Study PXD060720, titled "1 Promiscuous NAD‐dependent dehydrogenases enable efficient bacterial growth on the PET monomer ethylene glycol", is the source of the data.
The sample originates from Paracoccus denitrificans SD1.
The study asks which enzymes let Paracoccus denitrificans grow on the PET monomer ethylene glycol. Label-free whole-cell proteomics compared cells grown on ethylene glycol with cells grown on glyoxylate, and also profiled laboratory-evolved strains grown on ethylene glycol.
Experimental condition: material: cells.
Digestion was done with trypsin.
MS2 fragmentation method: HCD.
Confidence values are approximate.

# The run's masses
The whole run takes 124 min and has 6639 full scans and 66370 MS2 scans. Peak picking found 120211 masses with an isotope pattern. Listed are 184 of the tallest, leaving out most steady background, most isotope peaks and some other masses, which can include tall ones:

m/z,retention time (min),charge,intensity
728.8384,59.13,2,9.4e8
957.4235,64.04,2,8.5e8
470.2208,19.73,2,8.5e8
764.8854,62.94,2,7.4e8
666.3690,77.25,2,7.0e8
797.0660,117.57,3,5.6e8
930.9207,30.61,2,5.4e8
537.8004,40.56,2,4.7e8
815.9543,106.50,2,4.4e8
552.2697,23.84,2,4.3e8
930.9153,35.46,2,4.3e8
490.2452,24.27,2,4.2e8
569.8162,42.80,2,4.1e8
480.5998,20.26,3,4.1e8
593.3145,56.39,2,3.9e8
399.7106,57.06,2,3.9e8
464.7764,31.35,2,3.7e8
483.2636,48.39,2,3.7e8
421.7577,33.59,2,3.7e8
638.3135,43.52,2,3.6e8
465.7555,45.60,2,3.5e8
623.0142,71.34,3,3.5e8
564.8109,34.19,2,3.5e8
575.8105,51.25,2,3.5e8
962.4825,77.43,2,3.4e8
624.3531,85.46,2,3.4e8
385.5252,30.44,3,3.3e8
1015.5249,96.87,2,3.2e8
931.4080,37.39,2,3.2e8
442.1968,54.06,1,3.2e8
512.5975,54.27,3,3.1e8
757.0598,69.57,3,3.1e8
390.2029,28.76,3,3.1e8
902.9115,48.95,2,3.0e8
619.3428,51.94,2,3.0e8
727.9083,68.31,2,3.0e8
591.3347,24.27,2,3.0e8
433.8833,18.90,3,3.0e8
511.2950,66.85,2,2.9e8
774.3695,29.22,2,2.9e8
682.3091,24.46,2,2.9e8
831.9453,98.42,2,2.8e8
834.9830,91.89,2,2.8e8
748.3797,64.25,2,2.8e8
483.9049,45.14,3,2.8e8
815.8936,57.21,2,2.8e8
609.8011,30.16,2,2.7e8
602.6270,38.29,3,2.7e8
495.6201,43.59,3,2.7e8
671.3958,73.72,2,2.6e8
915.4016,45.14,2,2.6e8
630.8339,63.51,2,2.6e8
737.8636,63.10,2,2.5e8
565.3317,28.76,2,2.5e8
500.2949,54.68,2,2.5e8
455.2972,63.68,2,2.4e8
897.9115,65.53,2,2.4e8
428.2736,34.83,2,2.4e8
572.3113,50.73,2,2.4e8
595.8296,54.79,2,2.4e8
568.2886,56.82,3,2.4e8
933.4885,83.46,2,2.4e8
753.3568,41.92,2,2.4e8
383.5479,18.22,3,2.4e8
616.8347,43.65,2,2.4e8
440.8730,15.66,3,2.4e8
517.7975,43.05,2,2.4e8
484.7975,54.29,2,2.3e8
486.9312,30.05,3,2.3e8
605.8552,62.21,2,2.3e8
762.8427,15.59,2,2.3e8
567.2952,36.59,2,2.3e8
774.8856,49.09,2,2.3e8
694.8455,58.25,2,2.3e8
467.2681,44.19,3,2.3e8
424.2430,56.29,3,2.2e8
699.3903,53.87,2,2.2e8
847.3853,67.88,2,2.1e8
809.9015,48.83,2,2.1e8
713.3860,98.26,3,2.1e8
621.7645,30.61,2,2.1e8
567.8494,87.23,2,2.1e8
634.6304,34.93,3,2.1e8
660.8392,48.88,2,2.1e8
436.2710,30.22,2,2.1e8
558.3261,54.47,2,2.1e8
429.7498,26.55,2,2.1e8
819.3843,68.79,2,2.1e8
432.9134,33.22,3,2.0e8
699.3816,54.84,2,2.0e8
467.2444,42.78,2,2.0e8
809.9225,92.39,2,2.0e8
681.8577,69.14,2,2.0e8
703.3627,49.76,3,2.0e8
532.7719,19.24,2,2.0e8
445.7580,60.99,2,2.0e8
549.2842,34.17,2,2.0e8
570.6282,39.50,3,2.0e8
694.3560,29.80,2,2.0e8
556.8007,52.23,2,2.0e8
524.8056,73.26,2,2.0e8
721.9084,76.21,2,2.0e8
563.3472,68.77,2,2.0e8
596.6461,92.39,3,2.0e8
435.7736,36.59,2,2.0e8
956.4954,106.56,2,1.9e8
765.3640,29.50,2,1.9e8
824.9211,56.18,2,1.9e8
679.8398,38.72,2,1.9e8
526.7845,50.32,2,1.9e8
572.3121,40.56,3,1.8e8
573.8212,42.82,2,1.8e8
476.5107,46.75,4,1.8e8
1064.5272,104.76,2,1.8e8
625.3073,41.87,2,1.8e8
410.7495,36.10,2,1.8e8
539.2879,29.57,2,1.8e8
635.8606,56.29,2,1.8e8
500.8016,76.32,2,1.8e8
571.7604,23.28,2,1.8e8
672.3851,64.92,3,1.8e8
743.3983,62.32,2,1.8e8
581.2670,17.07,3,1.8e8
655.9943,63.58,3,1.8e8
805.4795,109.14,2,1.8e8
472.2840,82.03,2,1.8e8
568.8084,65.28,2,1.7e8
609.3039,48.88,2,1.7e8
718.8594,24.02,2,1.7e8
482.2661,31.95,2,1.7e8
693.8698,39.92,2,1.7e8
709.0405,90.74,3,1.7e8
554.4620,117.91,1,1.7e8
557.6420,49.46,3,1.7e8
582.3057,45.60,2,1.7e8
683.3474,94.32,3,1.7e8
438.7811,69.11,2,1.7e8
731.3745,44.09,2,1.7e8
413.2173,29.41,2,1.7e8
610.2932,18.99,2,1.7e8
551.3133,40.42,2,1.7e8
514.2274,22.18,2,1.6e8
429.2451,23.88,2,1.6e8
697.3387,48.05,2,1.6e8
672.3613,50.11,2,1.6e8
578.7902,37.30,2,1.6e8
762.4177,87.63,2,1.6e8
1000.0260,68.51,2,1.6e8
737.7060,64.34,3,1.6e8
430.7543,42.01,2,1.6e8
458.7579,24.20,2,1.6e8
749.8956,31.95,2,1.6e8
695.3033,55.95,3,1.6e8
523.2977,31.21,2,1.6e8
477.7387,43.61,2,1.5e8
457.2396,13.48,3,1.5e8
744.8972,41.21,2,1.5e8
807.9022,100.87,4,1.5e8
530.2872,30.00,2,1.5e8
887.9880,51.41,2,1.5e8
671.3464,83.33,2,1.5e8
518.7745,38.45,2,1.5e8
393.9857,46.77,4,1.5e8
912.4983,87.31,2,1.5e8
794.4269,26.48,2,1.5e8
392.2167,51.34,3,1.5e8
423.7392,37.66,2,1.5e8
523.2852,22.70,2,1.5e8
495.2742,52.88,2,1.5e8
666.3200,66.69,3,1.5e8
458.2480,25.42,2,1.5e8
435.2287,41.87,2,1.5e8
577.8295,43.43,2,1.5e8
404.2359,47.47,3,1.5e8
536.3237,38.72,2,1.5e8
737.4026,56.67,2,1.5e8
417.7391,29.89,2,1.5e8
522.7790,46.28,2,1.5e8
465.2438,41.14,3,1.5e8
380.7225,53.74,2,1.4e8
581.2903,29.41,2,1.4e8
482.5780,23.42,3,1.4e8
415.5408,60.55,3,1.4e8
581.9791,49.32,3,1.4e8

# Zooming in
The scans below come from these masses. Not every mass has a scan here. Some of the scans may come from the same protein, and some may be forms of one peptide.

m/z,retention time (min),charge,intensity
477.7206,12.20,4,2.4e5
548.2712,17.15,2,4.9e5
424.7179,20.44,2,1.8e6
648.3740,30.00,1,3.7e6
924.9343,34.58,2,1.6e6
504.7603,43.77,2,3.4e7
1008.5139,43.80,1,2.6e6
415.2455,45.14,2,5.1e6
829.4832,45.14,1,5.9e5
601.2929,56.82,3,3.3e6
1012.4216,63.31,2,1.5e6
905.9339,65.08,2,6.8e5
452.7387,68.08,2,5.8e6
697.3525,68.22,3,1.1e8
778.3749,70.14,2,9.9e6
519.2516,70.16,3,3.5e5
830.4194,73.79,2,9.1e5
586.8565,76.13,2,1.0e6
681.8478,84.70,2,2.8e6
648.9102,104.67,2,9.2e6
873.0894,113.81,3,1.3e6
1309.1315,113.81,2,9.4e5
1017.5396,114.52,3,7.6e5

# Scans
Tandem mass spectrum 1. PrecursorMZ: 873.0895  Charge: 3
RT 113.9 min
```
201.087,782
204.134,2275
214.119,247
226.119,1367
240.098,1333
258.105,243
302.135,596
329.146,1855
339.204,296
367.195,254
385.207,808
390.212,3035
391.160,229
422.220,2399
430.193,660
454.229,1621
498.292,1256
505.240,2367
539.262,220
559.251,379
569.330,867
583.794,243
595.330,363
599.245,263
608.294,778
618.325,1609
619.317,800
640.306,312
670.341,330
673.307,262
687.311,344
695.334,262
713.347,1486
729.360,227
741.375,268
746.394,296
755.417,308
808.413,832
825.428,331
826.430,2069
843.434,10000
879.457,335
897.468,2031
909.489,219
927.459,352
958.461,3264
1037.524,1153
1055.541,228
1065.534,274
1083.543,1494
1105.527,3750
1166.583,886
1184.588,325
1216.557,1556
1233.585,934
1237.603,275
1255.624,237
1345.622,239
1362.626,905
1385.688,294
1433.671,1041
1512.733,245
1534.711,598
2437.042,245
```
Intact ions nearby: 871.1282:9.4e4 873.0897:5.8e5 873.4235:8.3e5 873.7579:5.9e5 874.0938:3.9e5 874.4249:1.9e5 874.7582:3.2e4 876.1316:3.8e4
Possible identities:
  GVGDPSSLIAWTAEQFDPQLDWGK, 99%
Protein: L-lactate dehydrogenase (Cytochrome) (Pden_4075, A1B9E7)
Fragment matches: 204.134 -> y2 | 390.212 -> y3 | 505.240 -> y4 | 618.325 -> y5 | 843.434 -> y7 | 422.220 -> y7^2 | 958.461 -> y8 | 1105.527 -> y9 | 1233.585 -> y10 | 1362.626 -> y11 | 1433.671 -> y12 | 1534.711 -> y13 | 214.119 -> b3 | 329.146 -> b4 | 713.347 -> b8 | 826.430 -> b9 | 897.468 -> b10 | 1083.543 -> b11 | 1184.588 -> b12 | 1255.624 -> b13 | 1512.733 -> b15 | 729.360 -> y6-NH3 | 825.428 -> y7-H2O | 1216.557 -> y10-NH3 | 608.294 -> y10-H2O^2 | 1345.622 -> y11-NH3 | 673.307 -> y11-NH3^2 | 695.334 -> b8-H2O | 808.413 -> b9-H2O | 879.457 -> b10-H2O | 1065.534 -> b11-H2O | 1166.583 -> b12-H2O | 1237.603 -> b13-H2O | 201.087 -> internal AE | 226.119 -> internal PQ | 302.135 -> internal TAE | 339.204 -> internal PQL | 385.207 -> internal PSSL | 391.160 -> internal QFD | 430.193 -> internal TAEQ | 454.229 -> internal DPQL | 498.292 -> internal PSSLI | 569.330 -> internal PSSLIA | 640.306 -> internal PQLDW

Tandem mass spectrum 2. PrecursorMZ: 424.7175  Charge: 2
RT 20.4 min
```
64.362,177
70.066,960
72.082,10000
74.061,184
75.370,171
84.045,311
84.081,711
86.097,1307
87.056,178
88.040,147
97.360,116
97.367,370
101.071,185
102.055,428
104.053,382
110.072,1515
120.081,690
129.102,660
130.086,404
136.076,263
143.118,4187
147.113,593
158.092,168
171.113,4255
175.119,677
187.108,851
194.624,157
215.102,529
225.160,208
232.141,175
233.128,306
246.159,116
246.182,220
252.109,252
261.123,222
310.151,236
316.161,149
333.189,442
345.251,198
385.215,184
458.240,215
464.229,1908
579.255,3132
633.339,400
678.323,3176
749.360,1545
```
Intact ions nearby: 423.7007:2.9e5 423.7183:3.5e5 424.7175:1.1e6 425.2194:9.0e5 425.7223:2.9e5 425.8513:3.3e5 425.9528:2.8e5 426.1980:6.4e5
Possible identities:
  VAVDMTGR, 99%
Protein: L-lactate dehydrogenase (Cytochrome) (Pden_4075, A1B9E7)
Fragment matches: 175.119 -> y1 | 232.141 -> y2 | 333.189 -> y3 | 464.229 -> y4 | 579.255 -> y5 | 678.323 -> y6 | 749.360 -> y7 | 171.113 -> b2 | 158.092 -> y1-NH3 | 316.161 -> y3-NH3 | 143.118 -> a2 | 187.108 -> internal VD-CO | 215.102 -> internal VD | 72.082 -> immonium V | 74.061 -> immonium T | 88.040 -> immonium D | 104.053 -> immonium M

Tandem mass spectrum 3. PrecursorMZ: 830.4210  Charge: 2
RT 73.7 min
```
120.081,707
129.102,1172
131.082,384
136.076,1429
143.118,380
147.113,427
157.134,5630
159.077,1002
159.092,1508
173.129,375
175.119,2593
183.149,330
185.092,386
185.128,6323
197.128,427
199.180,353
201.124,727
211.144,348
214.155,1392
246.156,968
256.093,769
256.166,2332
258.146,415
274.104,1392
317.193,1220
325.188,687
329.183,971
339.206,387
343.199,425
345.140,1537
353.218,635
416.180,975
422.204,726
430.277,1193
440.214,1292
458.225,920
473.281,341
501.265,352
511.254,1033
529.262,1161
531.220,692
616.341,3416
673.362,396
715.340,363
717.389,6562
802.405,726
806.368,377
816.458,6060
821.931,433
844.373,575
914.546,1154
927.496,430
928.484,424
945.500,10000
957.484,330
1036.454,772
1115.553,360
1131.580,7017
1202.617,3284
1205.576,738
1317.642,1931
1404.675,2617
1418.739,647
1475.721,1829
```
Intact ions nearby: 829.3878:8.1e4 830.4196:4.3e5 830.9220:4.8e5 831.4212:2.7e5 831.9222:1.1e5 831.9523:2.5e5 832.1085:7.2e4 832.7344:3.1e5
Possible identities:
  ALASDAWEVTGELAAR, 99%
Protein: DUF177 domain-containing protein (Pden_1895, A1B396)
Fragment matches: 175.119 -> y1 | 246.156 -> y2 | 317.193 -> y3 | 430.277 -> y4 | 616.341 -> y6 | 717.389 -> y7 | 816.458 -> y8 | 945.500 -> y9 | 1131.580 -> y10 | 1202.617 -> y11 | 1317.642 -> y12 | 1404.675 -> y13 | 1475.721 -> y14 | 185.128 -> b2 | 256.166 -> b3 | 343.199 -> b4 | 458.225 -> b5 | 529.262 -> b6 | 715.340 -> b7 | 927.496 -> y9-H2O | 325.188 -> b4-H2O | 440.214 -> b5-H2O | 511.254 -> b6-H2O | 157.134 -> a2 | 501.265 -> a6 | 131.082 -> internal AS-CO | 159.077 -> internal AS | 173.129 -> internal VT-CO | 201.124 -> internal VT | 256.093 -> internal ASD-H2O | 258.146 -> internal VTG | 274.104 -> internal ASD | 345.140 -> internal ASDA | 159.092 -> immonium W

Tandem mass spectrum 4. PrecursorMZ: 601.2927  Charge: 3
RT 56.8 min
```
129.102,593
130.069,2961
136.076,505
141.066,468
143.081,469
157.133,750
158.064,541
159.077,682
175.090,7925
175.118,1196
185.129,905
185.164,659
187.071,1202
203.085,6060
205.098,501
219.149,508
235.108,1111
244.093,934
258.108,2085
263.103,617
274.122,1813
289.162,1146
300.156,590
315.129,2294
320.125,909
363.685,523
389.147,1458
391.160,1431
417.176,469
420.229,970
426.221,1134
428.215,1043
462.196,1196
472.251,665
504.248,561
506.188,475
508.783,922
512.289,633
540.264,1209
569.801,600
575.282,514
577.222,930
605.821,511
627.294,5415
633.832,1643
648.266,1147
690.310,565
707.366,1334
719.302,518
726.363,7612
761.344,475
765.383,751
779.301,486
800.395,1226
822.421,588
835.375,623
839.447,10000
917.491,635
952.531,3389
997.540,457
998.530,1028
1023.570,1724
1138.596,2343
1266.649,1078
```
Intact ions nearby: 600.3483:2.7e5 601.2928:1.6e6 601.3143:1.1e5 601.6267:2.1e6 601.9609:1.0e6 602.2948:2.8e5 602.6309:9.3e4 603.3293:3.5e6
Possible identities:
  MAADFGADAIIVSNHGGR, 99%
Protein: L-lactate dehydrogenase (Cytochrome) (Pden_4075, A1B9E7)
Fragment matches: 175.118 -> y1 | 289.162 -> y3 | 426.221 -> y4 | 540.264 -> y5 | 627.294 -> y6 | 726.363 -> y7 | 363.685 -> y7^2 | 839.447 -> y8 | 420.229 -> y8^2 | 952.531 -> y9 | 1023.570 -> y10 | 512.289 -> y10^2 | 1138.596 -> y11 | 569.801 -> y11^2 | 1266.649 -> y13 | 633.832 -> y13^2 | 707.366 -> y14^2 | 800.395 -> y16^2 | 203.085 -> b2 | 274.122 -> b3 | 389.147 -> b4 | 779.301 -> b8 | 205.098 -> y4-NH3^2 | 822.421 -> y8-NH3 | 175.090 -> a2 | 143.081 -> internal AA | 157.133 -> internal AI-CO | 159.077 -> internal AD-CO | 185.129 -> internal AI | 187.071 -> internal AD | 235.108 -> internal DF-CO | 244.093 -> internal GAD | 258.108 -> internal AAD | 263.103 -> internal DF | 300.156 -> internal DAI | 315.129 -> internal GADA | 320.125 -> internal DFG | 391.160 -> internal ADFG

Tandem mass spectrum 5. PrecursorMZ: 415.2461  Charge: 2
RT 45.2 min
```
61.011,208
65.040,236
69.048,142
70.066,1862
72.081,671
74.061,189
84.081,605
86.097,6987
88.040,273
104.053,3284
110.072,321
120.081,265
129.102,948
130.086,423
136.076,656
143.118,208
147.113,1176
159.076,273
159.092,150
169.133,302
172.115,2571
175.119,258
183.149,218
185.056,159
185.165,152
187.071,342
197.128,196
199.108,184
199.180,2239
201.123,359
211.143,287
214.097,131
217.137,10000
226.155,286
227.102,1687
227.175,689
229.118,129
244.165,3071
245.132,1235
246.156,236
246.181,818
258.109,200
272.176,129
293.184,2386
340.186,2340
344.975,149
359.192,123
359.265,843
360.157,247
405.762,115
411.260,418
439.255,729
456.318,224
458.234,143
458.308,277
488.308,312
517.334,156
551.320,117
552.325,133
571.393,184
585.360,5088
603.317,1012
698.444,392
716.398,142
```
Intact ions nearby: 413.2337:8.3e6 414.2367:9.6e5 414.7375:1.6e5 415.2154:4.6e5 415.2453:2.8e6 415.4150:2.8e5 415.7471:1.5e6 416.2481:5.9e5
Possible identities:
  MLPEIVK, 99%
Protein: L-lactate dehydrogenase (Cytochrome) (Pden_4075, A1B9E7)
Fragment matches: 147.113 -> y1 | 246.181 -> y2 | 359.265 -> y3 | 488.308 -> y4 | 585.360 -> y5 | 293.184 -> y5^2 | 698.444 -> y6 | 245.132 -> b2 | 129.102 -> y1-H2O | 130.086 -> y1-NH3 | 217.137 -> a2 | 183.149 -> internal LP-CO | 199.108 -> internal PE-CO | 211.143 -> internal LP | 227.102 -> internal PE | 340.186 -> internal LPE | 439.255 -> internal PEIV | 70.066 -> immonium P | 72.081 -> immonium V | 84.081 -> immonium K-NH3 | 86.097 -> immonium L/I | 104.053 -> immonium M

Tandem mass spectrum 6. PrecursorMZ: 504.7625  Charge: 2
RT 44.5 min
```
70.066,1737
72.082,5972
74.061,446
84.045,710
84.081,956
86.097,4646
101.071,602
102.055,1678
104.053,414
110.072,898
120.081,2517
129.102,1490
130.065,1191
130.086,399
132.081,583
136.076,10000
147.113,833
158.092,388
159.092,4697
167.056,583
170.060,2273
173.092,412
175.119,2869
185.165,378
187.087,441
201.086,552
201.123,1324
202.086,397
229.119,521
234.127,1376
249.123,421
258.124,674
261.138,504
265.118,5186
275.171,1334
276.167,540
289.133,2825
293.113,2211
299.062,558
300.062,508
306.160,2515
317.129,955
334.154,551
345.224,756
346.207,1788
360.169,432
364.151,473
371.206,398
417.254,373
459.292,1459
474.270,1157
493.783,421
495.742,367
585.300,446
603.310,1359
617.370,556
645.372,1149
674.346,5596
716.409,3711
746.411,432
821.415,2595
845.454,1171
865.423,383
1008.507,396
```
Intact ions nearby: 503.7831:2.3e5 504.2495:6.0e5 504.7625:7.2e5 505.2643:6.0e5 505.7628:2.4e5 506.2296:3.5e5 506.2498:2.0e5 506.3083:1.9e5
Possible identities:
  YEAWLAGAK, 99%
Protein: Cytochrome c oxidase subunit 2 (ctaC, P08306)
Fragment matches: 147.113 -> y1 | 275.171 -> y3 | 346.207 -> y4 | 459.292 -> y5 | 645.372 -> y6 | 716.409 -> y7 | 845.454 -> y8 | 293.113 -> b2 | 364.151 -> b3 | 129.102 -> y1-H2O | 130.086 -> y1-NH3 | 201.123 -> y2-NH3 | 265.118 -> a2 | 173.092 -> internal EA-CO | 201.086 -> internal EA | 258.124 -> internal AW | 371.206 -> internal AWL | 84.045 -> immonium E-H2O | 84.081 -> immonium K-NH3 | 86.097 -> immonium L/I | 102.055 -> immonium E | 136.076 -> immonium Y | 159.092 -> immonium W
Probably co-isolated: VEEFDFETVNKR [z=3] - 175.119 -> y1 | 229.119 -> b2 | 417.254 -> y3 | 617.370 -> y5 | 746.411 -> y6 | 1008.507 -> y8

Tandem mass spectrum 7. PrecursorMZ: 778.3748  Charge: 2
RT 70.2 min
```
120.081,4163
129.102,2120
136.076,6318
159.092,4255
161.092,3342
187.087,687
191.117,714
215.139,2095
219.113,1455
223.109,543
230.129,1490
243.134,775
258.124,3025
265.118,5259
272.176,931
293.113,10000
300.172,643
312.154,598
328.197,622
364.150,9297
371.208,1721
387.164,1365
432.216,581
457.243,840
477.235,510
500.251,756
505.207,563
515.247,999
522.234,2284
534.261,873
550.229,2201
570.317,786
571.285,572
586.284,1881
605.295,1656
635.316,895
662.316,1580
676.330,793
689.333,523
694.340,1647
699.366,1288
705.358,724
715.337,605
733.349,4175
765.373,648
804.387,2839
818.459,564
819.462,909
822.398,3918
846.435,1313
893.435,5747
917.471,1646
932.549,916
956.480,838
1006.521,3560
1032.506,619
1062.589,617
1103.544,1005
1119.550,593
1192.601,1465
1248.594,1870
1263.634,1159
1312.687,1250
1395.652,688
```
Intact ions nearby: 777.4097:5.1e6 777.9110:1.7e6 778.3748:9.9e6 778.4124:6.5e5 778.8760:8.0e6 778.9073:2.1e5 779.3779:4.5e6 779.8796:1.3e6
Against scan 6, this peptide measures about 547.22 Da heavier. Shared peaks include that scan's b2 and b3. Moved by the same mass: that scan's y1 to 694.340 (y6 here), y3 to 822.398 (y8 here), y4 to 893.435 (y9 here), y5 to 1006.521 (y10 here), y6 to 1192.601 (y11 here).
Possible identities:
  YEAWLAGAKEEFAA, 99%
Protein: Cytochrome c oxidase subunit 2 (ctaC, P08306)
Fragment matches: 161.092 -> y2 | 694.340 -> y6 | 765.373 -> y7 | 822.398 -> y8 | 893.435 -> y9 | 1006.521 -> y10 | 1192.601 -> y11 | 1263.634 -> y12 | 293.113 -> b2 | 364.150 -> b3 | 550.229 -> b4 | 1119.550 -> b10 | 1248.594 -> b11 | 1395.652 -> b12 | 676.330 -> y6-H2O | 804.387 -> y8-H2O | 689.333 -> b12-H2O^2 | 265.118 -> a2 | 522.234 -> a4 | 191.117 -> internal FA-CO | 219.113 -> internal FA | 230.129 -> internal AW-CO | 258.124 -> internal AW | 272.176 -> internal WL-CO | 300.172 -> internal WL | 328.197 -> internal AGAK | 371.208 -> internal AWL | 387.164 -> internal EAW | 500.251 -> internal EAWL | 120.081 -> immonium F | 136.076 -> immonium Y | 159.092 -> immonium W

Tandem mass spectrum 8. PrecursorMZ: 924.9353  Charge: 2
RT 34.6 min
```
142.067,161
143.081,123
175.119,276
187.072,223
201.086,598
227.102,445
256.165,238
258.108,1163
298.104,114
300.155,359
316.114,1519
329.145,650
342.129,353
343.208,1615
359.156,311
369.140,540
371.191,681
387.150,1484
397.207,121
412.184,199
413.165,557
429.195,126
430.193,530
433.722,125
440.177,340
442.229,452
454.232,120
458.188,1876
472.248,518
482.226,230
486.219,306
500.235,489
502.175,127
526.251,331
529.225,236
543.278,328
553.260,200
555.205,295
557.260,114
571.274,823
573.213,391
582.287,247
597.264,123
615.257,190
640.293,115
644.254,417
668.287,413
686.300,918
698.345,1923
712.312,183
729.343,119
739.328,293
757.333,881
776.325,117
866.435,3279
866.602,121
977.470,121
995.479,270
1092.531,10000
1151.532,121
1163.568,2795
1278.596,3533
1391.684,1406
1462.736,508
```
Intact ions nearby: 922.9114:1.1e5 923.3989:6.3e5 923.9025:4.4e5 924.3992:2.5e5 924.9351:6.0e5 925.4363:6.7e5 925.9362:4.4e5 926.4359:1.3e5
Possible identities:
  AEDAALDAPEPAPEEPAR, 99%
Protein: DUF177 domain-containing protein (Pden_1895, A1B396)
Fragment matches: 175.119 -> y1 | 343.208 -> y3 | 472.248 -> y4 | 698.345 -> y6 | 866.435 -> y8 | 995.479 -> y9 | 1092.531 -> y10 | 1163.568 -> y11 | 582.287 -> y11^2 | 1278.596 -> y12 | 1391.684 -> y13 | 201.086 -> b2 | 316.114 -> b3 | 387.150 -> b4 | 458.188 -> b5 | 571.274 -> b6 | 686.300 -> b7 | 757.333 -> b8 | 977.470 -> y9-H2O | 298.104 -> b3-H2O | 369.140 -> b4-H2O | 440.177 -> b5-H2O | 553.260 -> b6-H2O | 668.287 -> b7-H2O | 739.328 -> b8-H2O | 359.156 -> a4 | 430.193 -> a5 | 543.278 -> a6 | 729.343 -> a8 | 143.081 -> internal AA | 187.072 -> internal DA | 227.102 -> internal PE | 256.165 -> internal AAL | 258.108 -> internal DAA | 300.155 -> internal ALD | 371.191 -> internal DAAL | 397.207 -> internal LDAP | 413.165 -> internal DAPE

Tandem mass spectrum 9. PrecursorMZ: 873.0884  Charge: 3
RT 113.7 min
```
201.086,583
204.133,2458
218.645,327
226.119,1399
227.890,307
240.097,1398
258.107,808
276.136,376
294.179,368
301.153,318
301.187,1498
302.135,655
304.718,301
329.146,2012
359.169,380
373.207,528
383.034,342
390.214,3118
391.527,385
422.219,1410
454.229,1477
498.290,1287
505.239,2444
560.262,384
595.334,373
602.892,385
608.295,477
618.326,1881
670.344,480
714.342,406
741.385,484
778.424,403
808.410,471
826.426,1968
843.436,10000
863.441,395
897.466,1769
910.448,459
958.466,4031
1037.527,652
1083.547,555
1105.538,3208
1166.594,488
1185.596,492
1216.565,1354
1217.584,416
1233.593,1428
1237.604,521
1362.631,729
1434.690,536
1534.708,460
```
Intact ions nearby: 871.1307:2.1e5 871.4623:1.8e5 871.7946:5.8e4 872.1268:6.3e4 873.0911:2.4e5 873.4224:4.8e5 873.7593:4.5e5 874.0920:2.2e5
Same precursor as scan 1 and at about the same time. Shared peaks include that scan's y5, y7, y7^2, y8, y9, y10, y11 and y13.
Possible identities:
  GVGDPSSLIAWTAEQFDPQLDWGK, 99%
Protein: L-lactate dehydrogenase (Cytochrome) (Pden_4075, A1B9E7)
Fragment matches: 204.133 -> y2 | 390.214 -> y3 | 505.239 -> y4 | 618.326 -> y5 | 843.436 -> y7 | 422.219 -> y7^2 | 958.466 -> y8 | 1105.538 -> y9 | 1233.593 -> y10 | 1362.631 -> y11 | 1534.708 -> y13 | 329.146 -> b4 | 826.426 -> b9 | 897.466 -> b10 | 1083.547 -> b11 | 301.153 -> y5-NH3^2 | 1216.565 -> y10-NH3 | 608.295 -> y10-H2O^2 | 808.410 -> b9-H2O | 1166.594 -> b12-H2O | 1237.604 -> b13-H2O | 201.086 -> internal AE | 226.119 -> internal PQ | 240.097 -> internal EQ-H2O | 258.107 -> internal EQ | 276.136 -> internal QF | 302.135 -> internal TAE | 359.169 -> internal AWT | 454.229 -> internal DPQL | 498.290 -> internal PSSLI

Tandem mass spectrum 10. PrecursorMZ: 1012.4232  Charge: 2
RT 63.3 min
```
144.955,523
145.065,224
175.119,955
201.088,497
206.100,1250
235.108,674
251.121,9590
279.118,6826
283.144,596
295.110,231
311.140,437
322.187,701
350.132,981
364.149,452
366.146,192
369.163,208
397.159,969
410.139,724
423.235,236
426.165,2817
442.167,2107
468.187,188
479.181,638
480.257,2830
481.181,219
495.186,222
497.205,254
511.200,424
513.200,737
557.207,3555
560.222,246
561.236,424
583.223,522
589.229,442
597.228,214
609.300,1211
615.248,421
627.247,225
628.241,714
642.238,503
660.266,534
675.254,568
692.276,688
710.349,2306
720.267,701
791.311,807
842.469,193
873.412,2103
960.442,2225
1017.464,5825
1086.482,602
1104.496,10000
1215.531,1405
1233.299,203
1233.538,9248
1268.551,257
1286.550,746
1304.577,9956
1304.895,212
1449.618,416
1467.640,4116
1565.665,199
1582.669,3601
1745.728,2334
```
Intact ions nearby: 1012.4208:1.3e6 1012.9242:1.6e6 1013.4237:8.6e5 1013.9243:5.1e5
Possible identities:
  MFYDYAESGSYTEGTFR, 99%
Protein: L-lactate dehydrogenase (Cytochrome) (Pden_4075, A1B9E7)
Fragment matches: 175.119 -> y1 | 322.187 -> y2 | 423.235 -> y3 | 480.257 -> y4 | 609.300 -> y5 | 710.349 -> y6 | 873.412 -> y7 | 960.442 -> y8 | 1017.464 -> y9 | 1104.496 -> y10 | 1233.538 -> y11 | 1304.577 -> y12 | 1467.640 -> y13 | 1582.669 -> y14 | 1745.728 -> y15 | 279.118 -> b2 | 557.207 -> b4 | 720.267 -> b5 | 791.311 -> b6 | 1086.482 -> y10-H2O | 1215.531 -> y11-H2O | 1449.618 -> y13-H2O | 251.121 -> a2 | 692.276 -> a5 | 201.088 -> internal AE | 235.108 -> internal YA | 283.144 -> internal FY-CO | 311.140 -> internal FY | 364.149 -> internal YAE | 426.165 -> internal FYD | 479.181 -> internal DYAE | 513.200 -> internal YDYA | 589.229 -> internal FYDY

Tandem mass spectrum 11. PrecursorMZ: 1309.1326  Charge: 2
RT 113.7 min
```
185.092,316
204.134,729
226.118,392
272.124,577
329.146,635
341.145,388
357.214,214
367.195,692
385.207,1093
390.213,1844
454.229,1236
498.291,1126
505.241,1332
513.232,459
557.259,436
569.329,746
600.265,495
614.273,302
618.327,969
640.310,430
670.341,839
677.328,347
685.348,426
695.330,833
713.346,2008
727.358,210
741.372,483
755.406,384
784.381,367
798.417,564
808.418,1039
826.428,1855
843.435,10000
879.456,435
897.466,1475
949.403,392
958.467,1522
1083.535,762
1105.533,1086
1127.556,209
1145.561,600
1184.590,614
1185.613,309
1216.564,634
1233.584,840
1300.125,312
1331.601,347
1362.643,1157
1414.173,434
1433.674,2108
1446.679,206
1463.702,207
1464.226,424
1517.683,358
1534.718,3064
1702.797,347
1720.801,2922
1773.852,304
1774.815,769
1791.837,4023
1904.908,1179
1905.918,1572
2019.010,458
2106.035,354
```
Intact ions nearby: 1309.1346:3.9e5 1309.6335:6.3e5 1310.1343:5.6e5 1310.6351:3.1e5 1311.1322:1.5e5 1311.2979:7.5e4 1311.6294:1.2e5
The same neutral mass as scan 1, at another charge and at about the same time. Shared peaks include scan 1's y5, y7, y8, y9, y10, y11, y12 and y13.
Possible identities:
  GVGDPSSLIAWTAEQFDPQLDWGK, 99%
Protein: L-lactate dehydrogenase (Cytochrome) (Pden_4075, A1B9E7)
Fragment matches: 204.134 -> y2 | 390.213 -> y3 | 505.241 -> y4 | 618.327 -> y5 | 843.435 -> y7 | 958.467 -> y8 | 1105.533 -> y9 | 1233.584 -> y10 | 1362.643 -> y11 | 1433.674 -> y12 | 1534.718 -> y13 | 1720.801 -> y14 | 1791.837 -> y15 | 1904.908 -> y16 | 329.146 -> b4 | 513.232 -> b6 | 600.265 -> b7 | 713.346 -> b8 | 826.428 -> b9 | 897.466 -> b10 | 1083.535 -> b11 | 1184.590 -> b12 | 1774.815 -> b17 | 1216.564 -> y10-NH3 | 1517.683 -> y13-NH3 | 1702.797 -> y14-H2O | 1773.852 -> y15-H2O | 695.330 -> b8-H2O | 808.418 -> b9-H2O | 879.456 -> b10-H2O | 685.348 -> a8 | 1300.125 -> prec-H2O^2 | 185.092 -> internal PS | 226.118 -> internal PQ | 272.124 -> internal VGD | 341.145 -> internal DPQ | 385.207 -> internal PSSL | 454.229 -> internal DPQL | 498.291 -> internal PSSLI | 569.329 -> internal PSSLIA | 640.310 -> internal PQLDW | 1905.918 -> y16 iso1

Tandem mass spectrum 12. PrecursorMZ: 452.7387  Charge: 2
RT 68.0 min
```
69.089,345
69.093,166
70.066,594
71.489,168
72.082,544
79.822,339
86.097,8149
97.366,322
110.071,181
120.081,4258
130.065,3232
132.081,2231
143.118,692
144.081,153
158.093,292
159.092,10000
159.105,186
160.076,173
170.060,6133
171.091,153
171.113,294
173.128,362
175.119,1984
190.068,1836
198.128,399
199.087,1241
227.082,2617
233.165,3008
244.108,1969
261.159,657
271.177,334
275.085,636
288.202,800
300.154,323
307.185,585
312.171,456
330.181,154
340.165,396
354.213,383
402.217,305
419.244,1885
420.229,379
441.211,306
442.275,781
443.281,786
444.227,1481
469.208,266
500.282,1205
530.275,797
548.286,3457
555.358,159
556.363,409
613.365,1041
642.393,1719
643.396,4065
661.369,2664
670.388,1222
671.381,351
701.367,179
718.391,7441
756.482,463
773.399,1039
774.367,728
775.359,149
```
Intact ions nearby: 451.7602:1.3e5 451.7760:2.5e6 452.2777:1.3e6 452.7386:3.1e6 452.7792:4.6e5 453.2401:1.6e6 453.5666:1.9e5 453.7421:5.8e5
Possible identities:
  WGIEMLR, 99%
Protein: L-lactate dehydrogenase (Cytochrome) (Pden_4075, A1B9E7)
Fragment matches: 175.119 -> y1 | 288.202 -> y2 | 419.244 -> y3 | 548.286 -> y4 | 661.369 -> y5 | 718.391 -> y6 | 244.108 -> b2 | 158.093 -> y1-NH3 | 271.177 -> y2-NH3 | 402.217 -> y3-NH3 | 530.275 -> y4-H2O | 701.367 -> y6-NH3 | 444.227 -> prec-NH3^2 | 143.118 -> internal GI-CO | 171.113 -> internal GI | 300.154 -> internal GIE | 86.097 -> immonium L/I | 159.092 -> immonium W

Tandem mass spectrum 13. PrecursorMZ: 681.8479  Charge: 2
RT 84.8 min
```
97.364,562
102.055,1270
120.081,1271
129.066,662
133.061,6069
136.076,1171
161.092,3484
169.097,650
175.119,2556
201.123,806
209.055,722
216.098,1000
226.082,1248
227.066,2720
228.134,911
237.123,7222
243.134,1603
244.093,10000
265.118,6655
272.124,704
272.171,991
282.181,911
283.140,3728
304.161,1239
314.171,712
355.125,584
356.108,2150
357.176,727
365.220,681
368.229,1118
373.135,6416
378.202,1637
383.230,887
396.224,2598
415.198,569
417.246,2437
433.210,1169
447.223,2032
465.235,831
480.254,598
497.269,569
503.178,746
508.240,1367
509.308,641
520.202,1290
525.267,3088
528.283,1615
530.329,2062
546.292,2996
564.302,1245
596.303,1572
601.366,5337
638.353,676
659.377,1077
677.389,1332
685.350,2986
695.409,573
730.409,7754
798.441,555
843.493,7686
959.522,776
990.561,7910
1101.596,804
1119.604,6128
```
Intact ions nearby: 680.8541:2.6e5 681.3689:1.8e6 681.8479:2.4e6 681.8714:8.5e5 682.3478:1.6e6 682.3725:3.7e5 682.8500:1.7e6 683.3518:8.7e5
Possible identities:
  DQEFLEAIIER, 99%
Protein: L-lactate dehydrogenase (Cytochrome) (Pden_4075, A1B9E7)
Fragment matches: 175.119 -> y1 | 304.161 -> y2 | 417.246 -> y3 | 530.329 -> y4 | 601.366 -> y5 | 730.409 -> y6 | 843.493 -> y7 | 990.561 -> y8 | 1119.604 -> y9 | 244.093 -> b2 | 373.135 -> b3 | 520.202 -> b4 | 1101.596 -> y9-H2O | 226.082 -> b2-H2O | 227.066 -> b2-NH3 | 355.125 -> b3-H2O | 356.108 -> b3-NH3 | 503.178 -> b4-NH3 | 216.098 -> a2 | 243.134 -> internal LE | 314.171 -> internal LEA | 102.055 -> immonium E | 120.081 -> immonium F

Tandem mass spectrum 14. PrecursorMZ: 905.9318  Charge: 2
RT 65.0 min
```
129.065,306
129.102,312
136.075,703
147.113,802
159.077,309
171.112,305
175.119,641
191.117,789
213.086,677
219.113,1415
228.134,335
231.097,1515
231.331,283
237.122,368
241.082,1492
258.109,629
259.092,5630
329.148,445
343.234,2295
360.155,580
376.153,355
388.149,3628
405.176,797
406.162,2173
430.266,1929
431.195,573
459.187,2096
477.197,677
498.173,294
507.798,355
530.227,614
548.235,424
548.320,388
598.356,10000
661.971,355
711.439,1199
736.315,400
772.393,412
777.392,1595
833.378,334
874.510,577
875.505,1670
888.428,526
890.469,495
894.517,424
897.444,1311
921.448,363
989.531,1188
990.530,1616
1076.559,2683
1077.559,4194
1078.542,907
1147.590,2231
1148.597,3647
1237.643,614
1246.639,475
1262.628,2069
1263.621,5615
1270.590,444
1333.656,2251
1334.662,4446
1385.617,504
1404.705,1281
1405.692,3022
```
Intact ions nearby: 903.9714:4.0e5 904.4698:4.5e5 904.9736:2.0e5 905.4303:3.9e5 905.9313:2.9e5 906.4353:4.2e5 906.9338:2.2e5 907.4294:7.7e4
Possible identities:
  EEFAADASDYLPASPVK at M+1, 99%
Protein: Cytochrome c oxidase subunit 2 (ctaC, P08306)
Fragment matches: 147.113 -> y1 | 343.234 -> y3 | 430.266 -> y4 | 598.356 -> y6 | 711.439 -> y7 | 874.510 -> y8 | 989.531 -> y9 | 1076.559 -> y10 | 1147.590 -> y11 | 1262.628 -> y12 | 1333.656 -> y13 | 1404.705 -> y14 | 259.092 -> b2 | 406.162 -> b3 | 477.197 -> b4 | 548.235 -> b5 | 129.102 -> y1-H2O | 241.082 -> b2-H2O | 388.149 -> b3-H2O | 459.187 -> b4-H2O | 530.227 -> b5-H2O | 231.097 -> a2 | 159.077 -> internal AS | 191.117 -> internal FA-CO | 219.113 -> internal FA | 258.109 -> internal AAD | 329.148 -> internal AADA | 405.176 -> internal FAAD | 136.075 -> immonium Y | 990.530 -> y9 iso1 | 1077.559 -> y10 iso1 | 1148.597 -> y11 iso1 | 1334.662 -> y13 iso1

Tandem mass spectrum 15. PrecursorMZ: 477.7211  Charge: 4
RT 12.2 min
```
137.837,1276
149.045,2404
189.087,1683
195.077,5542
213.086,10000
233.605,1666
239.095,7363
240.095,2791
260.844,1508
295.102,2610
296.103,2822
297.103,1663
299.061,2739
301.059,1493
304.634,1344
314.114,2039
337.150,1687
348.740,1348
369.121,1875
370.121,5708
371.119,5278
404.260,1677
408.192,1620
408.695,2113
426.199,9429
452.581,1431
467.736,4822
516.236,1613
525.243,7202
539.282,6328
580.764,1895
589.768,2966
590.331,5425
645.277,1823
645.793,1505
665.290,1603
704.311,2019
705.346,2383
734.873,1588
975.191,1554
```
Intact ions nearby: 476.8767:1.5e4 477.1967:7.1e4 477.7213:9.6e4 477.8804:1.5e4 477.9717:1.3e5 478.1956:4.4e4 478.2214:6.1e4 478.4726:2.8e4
Possible identities: unassigned

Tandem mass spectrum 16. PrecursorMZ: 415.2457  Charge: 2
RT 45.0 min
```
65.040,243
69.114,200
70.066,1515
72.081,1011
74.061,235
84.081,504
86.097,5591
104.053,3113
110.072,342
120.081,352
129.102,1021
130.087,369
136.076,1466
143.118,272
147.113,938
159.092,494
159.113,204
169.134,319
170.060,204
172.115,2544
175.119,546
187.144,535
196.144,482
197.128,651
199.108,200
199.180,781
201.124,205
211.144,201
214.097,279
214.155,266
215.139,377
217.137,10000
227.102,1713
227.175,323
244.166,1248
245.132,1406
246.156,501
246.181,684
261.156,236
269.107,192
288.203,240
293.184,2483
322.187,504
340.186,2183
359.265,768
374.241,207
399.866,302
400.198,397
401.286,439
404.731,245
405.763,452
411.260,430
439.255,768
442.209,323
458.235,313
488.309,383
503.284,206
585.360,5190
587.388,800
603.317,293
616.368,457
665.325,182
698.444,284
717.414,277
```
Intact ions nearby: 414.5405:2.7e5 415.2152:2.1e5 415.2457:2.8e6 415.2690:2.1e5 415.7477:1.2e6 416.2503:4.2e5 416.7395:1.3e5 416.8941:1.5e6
The same precursor as scan 5 and at about the same time. Recurring here: scan 5's b2, y1, y2, y3, y4, y5, y5^2 and y6.
Possible identities:
  MLPEIVK, 99%
Protein: L-lactate dehydrogenase (Cytochrome) (Pden_4075, A1B9E7)
Fragment matches: 147.113 -> y1 | 246.181 -> y2 | 359.265 -> y3 | 488.309 -> y4 | 585.360 -> y5 | 293.184 -> y5^2 | 698.444 -> y6 | 245.132 -> b2 | 129.102 -> y1-H2O | 130.087 -> y1-NH3 | 217.137 -> a2 | 199.108 -> internal PE-CO | 211.144 -> internal LP | 227.102 -> internal PE | 340.186 -> internal LPE | 439.255 -> internal PEIV | 70.066 -> immonium P | 72.081 -> immonium V | 84.081 -> immonium K-NH3 | 86.097 -> immonium L/I | 104.053 -> immonium M

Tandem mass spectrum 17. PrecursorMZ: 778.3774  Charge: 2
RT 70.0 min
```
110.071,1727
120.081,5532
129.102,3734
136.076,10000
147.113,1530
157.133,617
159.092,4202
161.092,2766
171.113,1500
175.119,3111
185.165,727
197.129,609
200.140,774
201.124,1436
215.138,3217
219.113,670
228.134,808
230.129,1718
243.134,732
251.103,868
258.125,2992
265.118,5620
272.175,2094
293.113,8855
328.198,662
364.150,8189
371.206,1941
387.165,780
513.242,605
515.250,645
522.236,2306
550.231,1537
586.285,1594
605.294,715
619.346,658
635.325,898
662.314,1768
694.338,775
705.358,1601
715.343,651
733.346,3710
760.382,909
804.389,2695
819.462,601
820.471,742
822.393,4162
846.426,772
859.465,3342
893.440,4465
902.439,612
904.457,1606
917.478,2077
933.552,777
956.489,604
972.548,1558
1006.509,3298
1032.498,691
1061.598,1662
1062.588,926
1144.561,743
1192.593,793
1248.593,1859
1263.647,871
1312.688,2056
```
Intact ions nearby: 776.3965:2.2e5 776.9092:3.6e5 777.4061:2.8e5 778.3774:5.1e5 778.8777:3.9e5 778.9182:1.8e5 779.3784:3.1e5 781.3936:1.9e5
Same precursor as scan 7 and at about the same time. Recurring here: scan 7's b11, y2, y6, y8, y9, y10, y11 and y12.
Possible identities:
  YEAWLAGAKEEFAA, 99%
Protein: Cytochrome c oxidase subunit 2 (ctaC, P08306)
Fragment matches: 161.092 -> y2 | 694.338 -> y6 | 822.393 -> y8 | 893.440 -> y9 | 1006.509 -> y10 | 1192.593 -> y11 | 1263.647 -> y12 | 293.113 -> b2 | 364.150 -> b3 | 550.231 -> b4 | 1248.593 -> b11 | 804.389 -> y8-H2O | 265.118 -> a2 | 522.236 -> a4 | 200.140 -> internal AK | 219.113 -> internal FA | 230.129 -> internal AW-CO | 258.125 -> internal AW | 328.198 -> internal AGAK | 371.206 -> internal AWL | 387.165 -> internal EAW | 120.081 -> immonium F | 136.076 -> immonium Y | 159.092 -> immonium W

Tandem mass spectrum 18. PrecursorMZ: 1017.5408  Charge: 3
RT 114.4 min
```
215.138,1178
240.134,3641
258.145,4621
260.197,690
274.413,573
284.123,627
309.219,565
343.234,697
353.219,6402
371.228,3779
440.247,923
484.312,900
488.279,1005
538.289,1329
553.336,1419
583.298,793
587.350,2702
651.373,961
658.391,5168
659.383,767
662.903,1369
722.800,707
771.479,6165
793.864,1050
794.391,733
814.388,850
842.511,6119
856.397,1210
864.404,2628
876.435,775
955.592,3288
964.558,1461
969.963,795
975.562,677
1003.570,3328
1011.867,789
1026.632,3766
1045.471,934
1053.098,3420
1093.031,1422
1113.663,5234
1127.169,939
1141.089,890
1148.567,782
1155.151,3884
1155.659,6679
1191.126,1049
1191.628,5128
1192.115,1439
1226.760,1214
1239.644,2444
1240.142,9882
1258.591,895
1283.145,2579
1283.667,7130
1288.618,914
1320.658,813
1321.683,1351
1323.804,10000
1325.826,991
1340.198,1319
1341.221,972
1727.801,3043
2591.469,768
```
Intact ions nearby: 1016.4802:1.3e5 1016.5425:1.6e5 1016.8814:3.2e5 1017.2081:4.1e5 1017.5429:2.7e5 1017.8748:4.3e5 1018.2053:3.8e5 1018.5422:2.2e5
Possible identities: no peptide assigned

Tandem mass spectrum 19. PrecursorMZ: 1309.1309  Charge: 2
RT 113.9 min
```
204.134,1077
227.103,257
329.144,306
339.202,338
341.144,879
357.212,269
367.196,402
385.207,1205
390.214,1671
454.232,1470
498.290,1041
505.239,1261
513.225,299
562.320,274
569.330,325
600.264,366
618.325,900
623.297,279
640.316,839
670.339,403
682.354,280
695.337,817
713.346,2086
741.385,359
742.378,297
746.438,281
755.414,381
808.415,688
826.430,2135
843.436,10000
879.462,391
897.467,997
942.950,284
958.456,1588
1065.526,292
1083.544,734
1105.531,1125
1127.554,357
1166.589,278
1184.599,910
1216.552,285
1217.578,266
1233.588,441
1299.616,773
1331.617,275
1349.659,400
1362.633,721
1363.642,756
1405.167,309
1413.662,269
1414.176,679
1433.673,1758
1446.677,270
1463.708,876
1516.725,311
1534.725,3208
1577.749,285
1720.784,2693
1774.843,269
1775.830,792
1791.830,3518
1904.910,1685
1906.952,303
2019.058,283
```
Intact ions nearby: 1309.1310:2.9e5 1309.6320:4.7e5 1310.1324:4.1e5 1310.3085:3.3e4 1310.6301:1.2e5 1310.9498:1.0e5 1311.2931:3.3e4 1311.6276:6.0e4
Same neutral mass as scan 1, in a different charge state and at about the same time. Recurring here: that scan's y5, y7, y8, y9, y10, y11, y12 and y13.
Possible identities:
  GVGDPSSLIAWTAEQFDPQLDWGK, 99%
Protein: L-lactate dehydrogenase (Cytochrome) (Pden_4075, A1B9E7)
Fragment matches: 204.134 -> y2 | 390.214 -> y3 | 505.239 -> y4 | 618.325 -> y5 | 843.436 -> y7 | 958.456 -> y8 | 1105.531 -> y9 | 1233.588 -> y10 | 1362.633 -> y11 | 1433.673 -> y12 | 1534.725 -> y13 | 1720.784 -> y14 | 1791.830 -> y15 | 1904.910 -> y16 | 329.144 -> b4 | 513.225 -> b6 | 600.264 -> b7 | 713.346 -> b8 | 826.430 -> b9 | 897.467 -> b10 | 1083.544 -> b11 | 1184.599 -> b12 | 1774.843 -> b17 | 1216.552 -> y10-NH3 | 1516.725 -> y13-H2O | 695.337 -> b8-H2O | 808.415 -> b9-H2O | 879.462 -> b10-H2O | 1065.526 -> b11-H2O | 1166.589 -> b12-H2O | 339.202 -> internal PQL | 341.144 -> internal DPQ | 385.207 -> internal PSSL | 454.232 -> internal DPQL | 498.290 -> internal PSSLI | 569.330 -> internal PSSLIA | 1363.642 -> y11 iso1

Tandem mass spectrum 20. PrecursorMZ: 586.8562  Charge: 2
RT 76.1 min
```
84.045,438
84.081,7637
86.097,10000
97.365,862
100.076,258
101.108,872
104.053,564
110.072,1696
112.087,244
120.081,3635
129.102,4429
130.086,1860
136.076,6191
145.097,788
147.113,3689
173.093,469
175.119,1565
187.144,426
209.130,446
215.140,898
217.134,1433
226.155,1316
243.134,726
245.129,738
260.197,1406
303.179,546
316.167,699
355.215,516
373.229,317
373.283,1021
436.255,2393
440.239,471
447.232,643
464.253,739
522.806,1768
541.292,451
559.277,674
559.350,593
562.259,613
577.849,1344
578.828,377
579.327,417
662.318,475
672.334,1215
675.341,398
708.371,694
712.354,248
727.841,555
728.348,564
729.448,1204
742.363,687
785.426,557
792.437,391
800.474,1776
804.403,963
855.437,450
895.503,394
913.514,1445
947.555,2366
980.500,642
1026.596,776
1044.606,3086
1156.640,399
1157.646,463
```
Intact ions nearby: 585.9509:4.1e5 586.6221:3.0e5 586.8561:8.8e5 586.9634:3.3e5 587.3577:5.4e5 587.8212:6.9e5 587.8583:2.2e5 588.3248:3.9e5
Possible identities:
  KPFAGLADLLK, 99%
Protein: DUF177 domain-containing protein (Pden_1895, A1B396)
Fragment matches: 147.113 -> y1 | 260.197 -> y2 | 373.283 -> y3 | 559.350 -> y5 | 729.448 -> y7 | 947.555 -> y9 | 1044.606 -> y10 | 522.806 -> y10^2 | 226.155 -> b2 | 373.229 -> b3 | 913.514 -> b9 | 1026.596 -> b10 | 129.102 -> y1-H2O | 130.086 -> y1-NH3 | 209.130 -> b2-NH3 | 355.215 -> b3-H2O | 895.503 -> b9-H2O | 101.108 -> a1 | 577.849 -> prec-H2O^2 | 217.134 -> internal PF-CO | 245.129 -> internal PF | 316.167 -> internal PFA | 84.081 -> immonium K-NH3 | 86.097 -> immonium L/I | 120.081 -> immonium F

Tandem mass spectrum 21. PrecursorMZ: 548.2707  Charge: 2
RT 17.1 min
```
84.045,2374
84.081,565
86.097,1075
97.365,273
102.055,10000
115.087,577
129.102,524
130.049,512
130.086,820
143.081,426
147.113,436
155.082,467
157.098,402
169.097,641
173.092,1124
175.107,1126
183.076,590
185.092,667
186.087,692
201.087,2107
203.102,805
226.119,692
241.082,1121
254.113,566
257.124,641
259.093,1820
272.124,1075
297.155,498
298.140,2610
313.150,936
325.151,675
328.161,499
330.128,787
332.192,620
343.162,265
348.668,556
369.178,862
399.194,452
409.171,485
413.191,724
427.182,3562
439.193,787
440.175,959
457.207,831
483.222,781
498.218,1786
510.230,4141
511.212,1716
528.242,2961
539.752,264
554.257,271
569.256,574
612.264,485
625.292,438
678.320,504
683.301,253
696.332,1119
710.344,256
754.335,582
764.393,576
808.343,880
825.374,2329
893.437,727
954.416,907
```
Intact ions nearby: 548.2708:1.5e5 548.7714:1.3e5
Possible identities:
  TTESTMIGQK, 90%
Protein: L-lactate dehydrogenase (Cytochrome) (Pden_4075, A1B9E7)
Fragment matches: 147.113 -> y1 | 332.192 -> y3 | 764.393 -> y7 | 893.437 -> y8 | 203.102 -> b2 | 129.102 -> y1-H2O | 130.086 -> y1-NH3 | 185.092 -> b2-H2O | 175.107 -> a2 | 539.752 -> prec-NH3^2 | 84.045 -> immonium E-H2O | 84.081 -> immonium K-NH3 | 86.097 -> immonium L/I | 102.055 -> immonium E

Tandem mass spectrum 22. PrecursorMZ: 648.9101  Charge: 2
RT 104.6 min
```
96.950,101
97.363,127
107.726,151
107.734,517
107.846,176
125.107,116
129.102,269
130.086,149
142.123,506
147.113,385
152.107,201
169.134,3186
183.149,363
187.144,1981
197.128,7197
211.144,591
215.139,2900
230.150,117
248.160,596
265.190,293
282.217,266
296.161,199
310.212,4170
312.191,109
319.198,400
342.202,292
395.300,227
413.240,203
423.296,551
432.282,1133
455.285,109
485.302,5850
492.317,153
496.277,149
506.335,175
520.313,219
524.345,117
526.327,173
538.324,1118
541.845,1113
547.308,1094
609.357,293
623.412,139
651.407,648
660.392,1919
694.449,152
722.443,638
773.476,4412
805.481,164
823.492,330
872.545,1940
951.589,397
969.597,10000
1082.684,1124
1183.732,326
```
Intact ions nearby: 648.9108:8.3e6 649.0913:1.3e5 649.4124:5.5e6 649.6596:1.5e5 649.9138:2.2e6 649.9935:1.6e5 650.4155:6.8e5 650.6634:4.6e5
Possible identities:
  LTLPVLLDLATK, 99%
Protein: L-lactate dehydrogenase (Cytochrome) (Pden_4075, A1B9E7)
Fragment matches: 147.113 -> y1 | 248.160 -> y2 | 319.198 -> y3 | 432.282 -> y4 | 547.308 -> y5 | 660.392 -> y6 | 773.476 -> y7 | 872.545 -> y8 | 969.597 -> y9 | 485.302 -> y9^2 | 1082.684 -> y10 | 541.845 -> y10^2 | 1183.732 -> y11 | 215.139 -> b2 | 524.345 -> b5 | 129.102 -> y1-H2O | 130.086 -> y1-NH3 | 230.150 -> y2-H2O | 951.589 -> y9-H2O | 197.128 -> b2-H2O | 310.212 -> b3-H2O | 506.335 -> b5-H2O | 187.144 -> a2 | 183.149 -> internal LP-CO | 211.144 -> internal LP | 312.191 -> internal TLP | 342.202 -> internal LLD | 413.240 -> internal LDLA | 423.296 -> internal LPVL | 455.285 -> internal LLDL | 538.324 -> internal PVLLD | 651.407 -> internal PVLLDL

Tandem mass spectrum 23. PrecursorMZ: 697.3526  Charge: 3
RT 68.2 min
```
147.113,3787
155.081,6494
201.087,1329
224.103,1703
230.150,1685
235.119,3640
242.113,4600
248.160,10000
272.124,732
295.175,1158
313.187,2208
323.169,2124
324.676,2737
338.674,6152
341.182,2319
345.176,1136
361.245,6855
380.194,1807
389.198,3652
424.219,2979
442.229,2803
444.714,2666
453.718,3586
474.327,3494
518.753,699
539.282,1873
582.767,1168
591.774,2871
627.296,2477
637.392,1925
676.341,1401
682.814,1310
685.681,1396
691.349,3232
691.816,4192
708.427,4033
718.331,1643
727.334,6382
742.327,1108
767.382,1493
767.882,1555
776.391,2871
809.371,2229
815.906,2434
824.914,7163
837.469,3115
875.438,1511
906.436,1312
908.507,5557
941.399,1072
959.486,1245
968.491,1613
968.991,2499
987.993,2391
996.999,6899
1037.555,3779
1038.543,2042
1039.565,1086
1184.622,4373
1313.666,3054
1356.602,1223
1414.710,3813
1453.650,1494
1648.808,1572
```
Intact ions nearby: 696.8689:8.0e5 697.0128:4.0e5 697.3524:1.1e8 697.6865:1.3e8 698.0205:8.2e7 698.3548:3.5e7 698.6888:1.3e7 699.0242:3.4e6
Possible identities: no confident match

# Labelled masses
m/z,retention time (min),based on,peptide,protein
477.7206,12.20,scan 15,no label,-
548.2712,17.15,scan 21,TTESTMIGQK,L-lactate dehydrogenase (Cytochrome) (A1B9E7)
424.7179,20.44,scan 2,VAVDMTGR,L-lactate dehydrogenase (Cytochrome) (A1B9E7)
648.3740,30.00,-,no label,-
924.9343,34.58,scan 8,AEDAALDAPEPAPEEPAR,DUF177 domain-containing protein (A1B396)
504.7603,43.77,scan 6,YEAWLAGAK,ctaC
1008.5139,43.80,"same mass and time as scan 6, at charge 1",YEAWLAGAK,ctaC
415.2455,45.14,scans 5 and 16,MLPEIVK,L-lactate dehydrogenase (Cytochrome) (A1B9E7)
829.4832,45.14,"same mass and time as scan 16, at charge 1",MLPEIVK,L-lactate dehydrogenase (Cytochrome) (A1B9E7)
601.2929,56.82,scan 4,MAADFGADAIIVSNHGGR,L-lactate dehydrogenase (Cytochrome) (A1B9E7)
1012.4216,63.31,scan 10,MFYDYAESGSYTEGTFR,L-lactate dehydrogenase (Cytochrome) (A1B9E7)
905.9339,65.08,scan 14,EEFAADASDYLPASPVK at M+1,ctaC
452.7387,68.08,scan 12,WGIEMLR,L-lactate dehydrogenase (Cytochrome) (A1B9E7)
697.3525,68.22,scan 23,no label,-
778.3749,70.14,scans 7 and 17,YEAWLAGAKEEFAA,ctaC
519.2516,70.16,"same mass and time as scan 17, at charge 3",YEAWLAGAKEEFAA,ctaC
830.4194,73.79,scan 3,ALASDAWEVTGELAAR,DUF177 domain-containing protein (A1B396)
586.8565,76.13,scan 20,KPFAGLADLLK,DUF177 domain-containing protein (A1B396)
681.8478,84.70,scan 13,DQEFLEAIIER,L-lactate dehydrogenase (Cytochrome) (A1B9E7)
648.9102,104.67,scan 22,LTLPVLLDLATK,L-lactate dehydrogenase (Cytochrome) (A1B9E7)
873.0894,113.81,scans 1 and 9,GVGDPSSLIAWTAEQFDPQLDWGK,L-lactate dehydrogenase (Cytochrome) (A1B9E7)
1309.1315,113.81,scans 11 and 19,GVGDPSSLIAWTAEQFDPQLDWGK,L-lactate dehydrogenase (Cytochrome) (A1B9E7)
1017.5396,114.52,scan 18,no label,-

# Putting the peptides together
- Scans 1, 2, 4, 5, 9, 10, 11, 12, 13, 16, 19, 21 and 22: 9 peptides of L-lactate dehydrogenase (Cytochrome) (Pden_4075, A1B9E7). These scans cover residues 21-37, 52-69, 134-144, 179-190, 193-199, 214-237, 262-279 and 290-296 of its 387 residues.
- Scans 3, 8 and 20: 3 peptides of DUF177 domain-containing protein (Pden_1895, A1B396). These scans cover residues 56-71 and 141-169 of its 175 residues.
- Scans 6, 7, 14 and 17: 3 peptides of Cytochrome c oxidase subunit 2 (ctaC, P08306). These scans cover residues 268-293 of its 298 residues.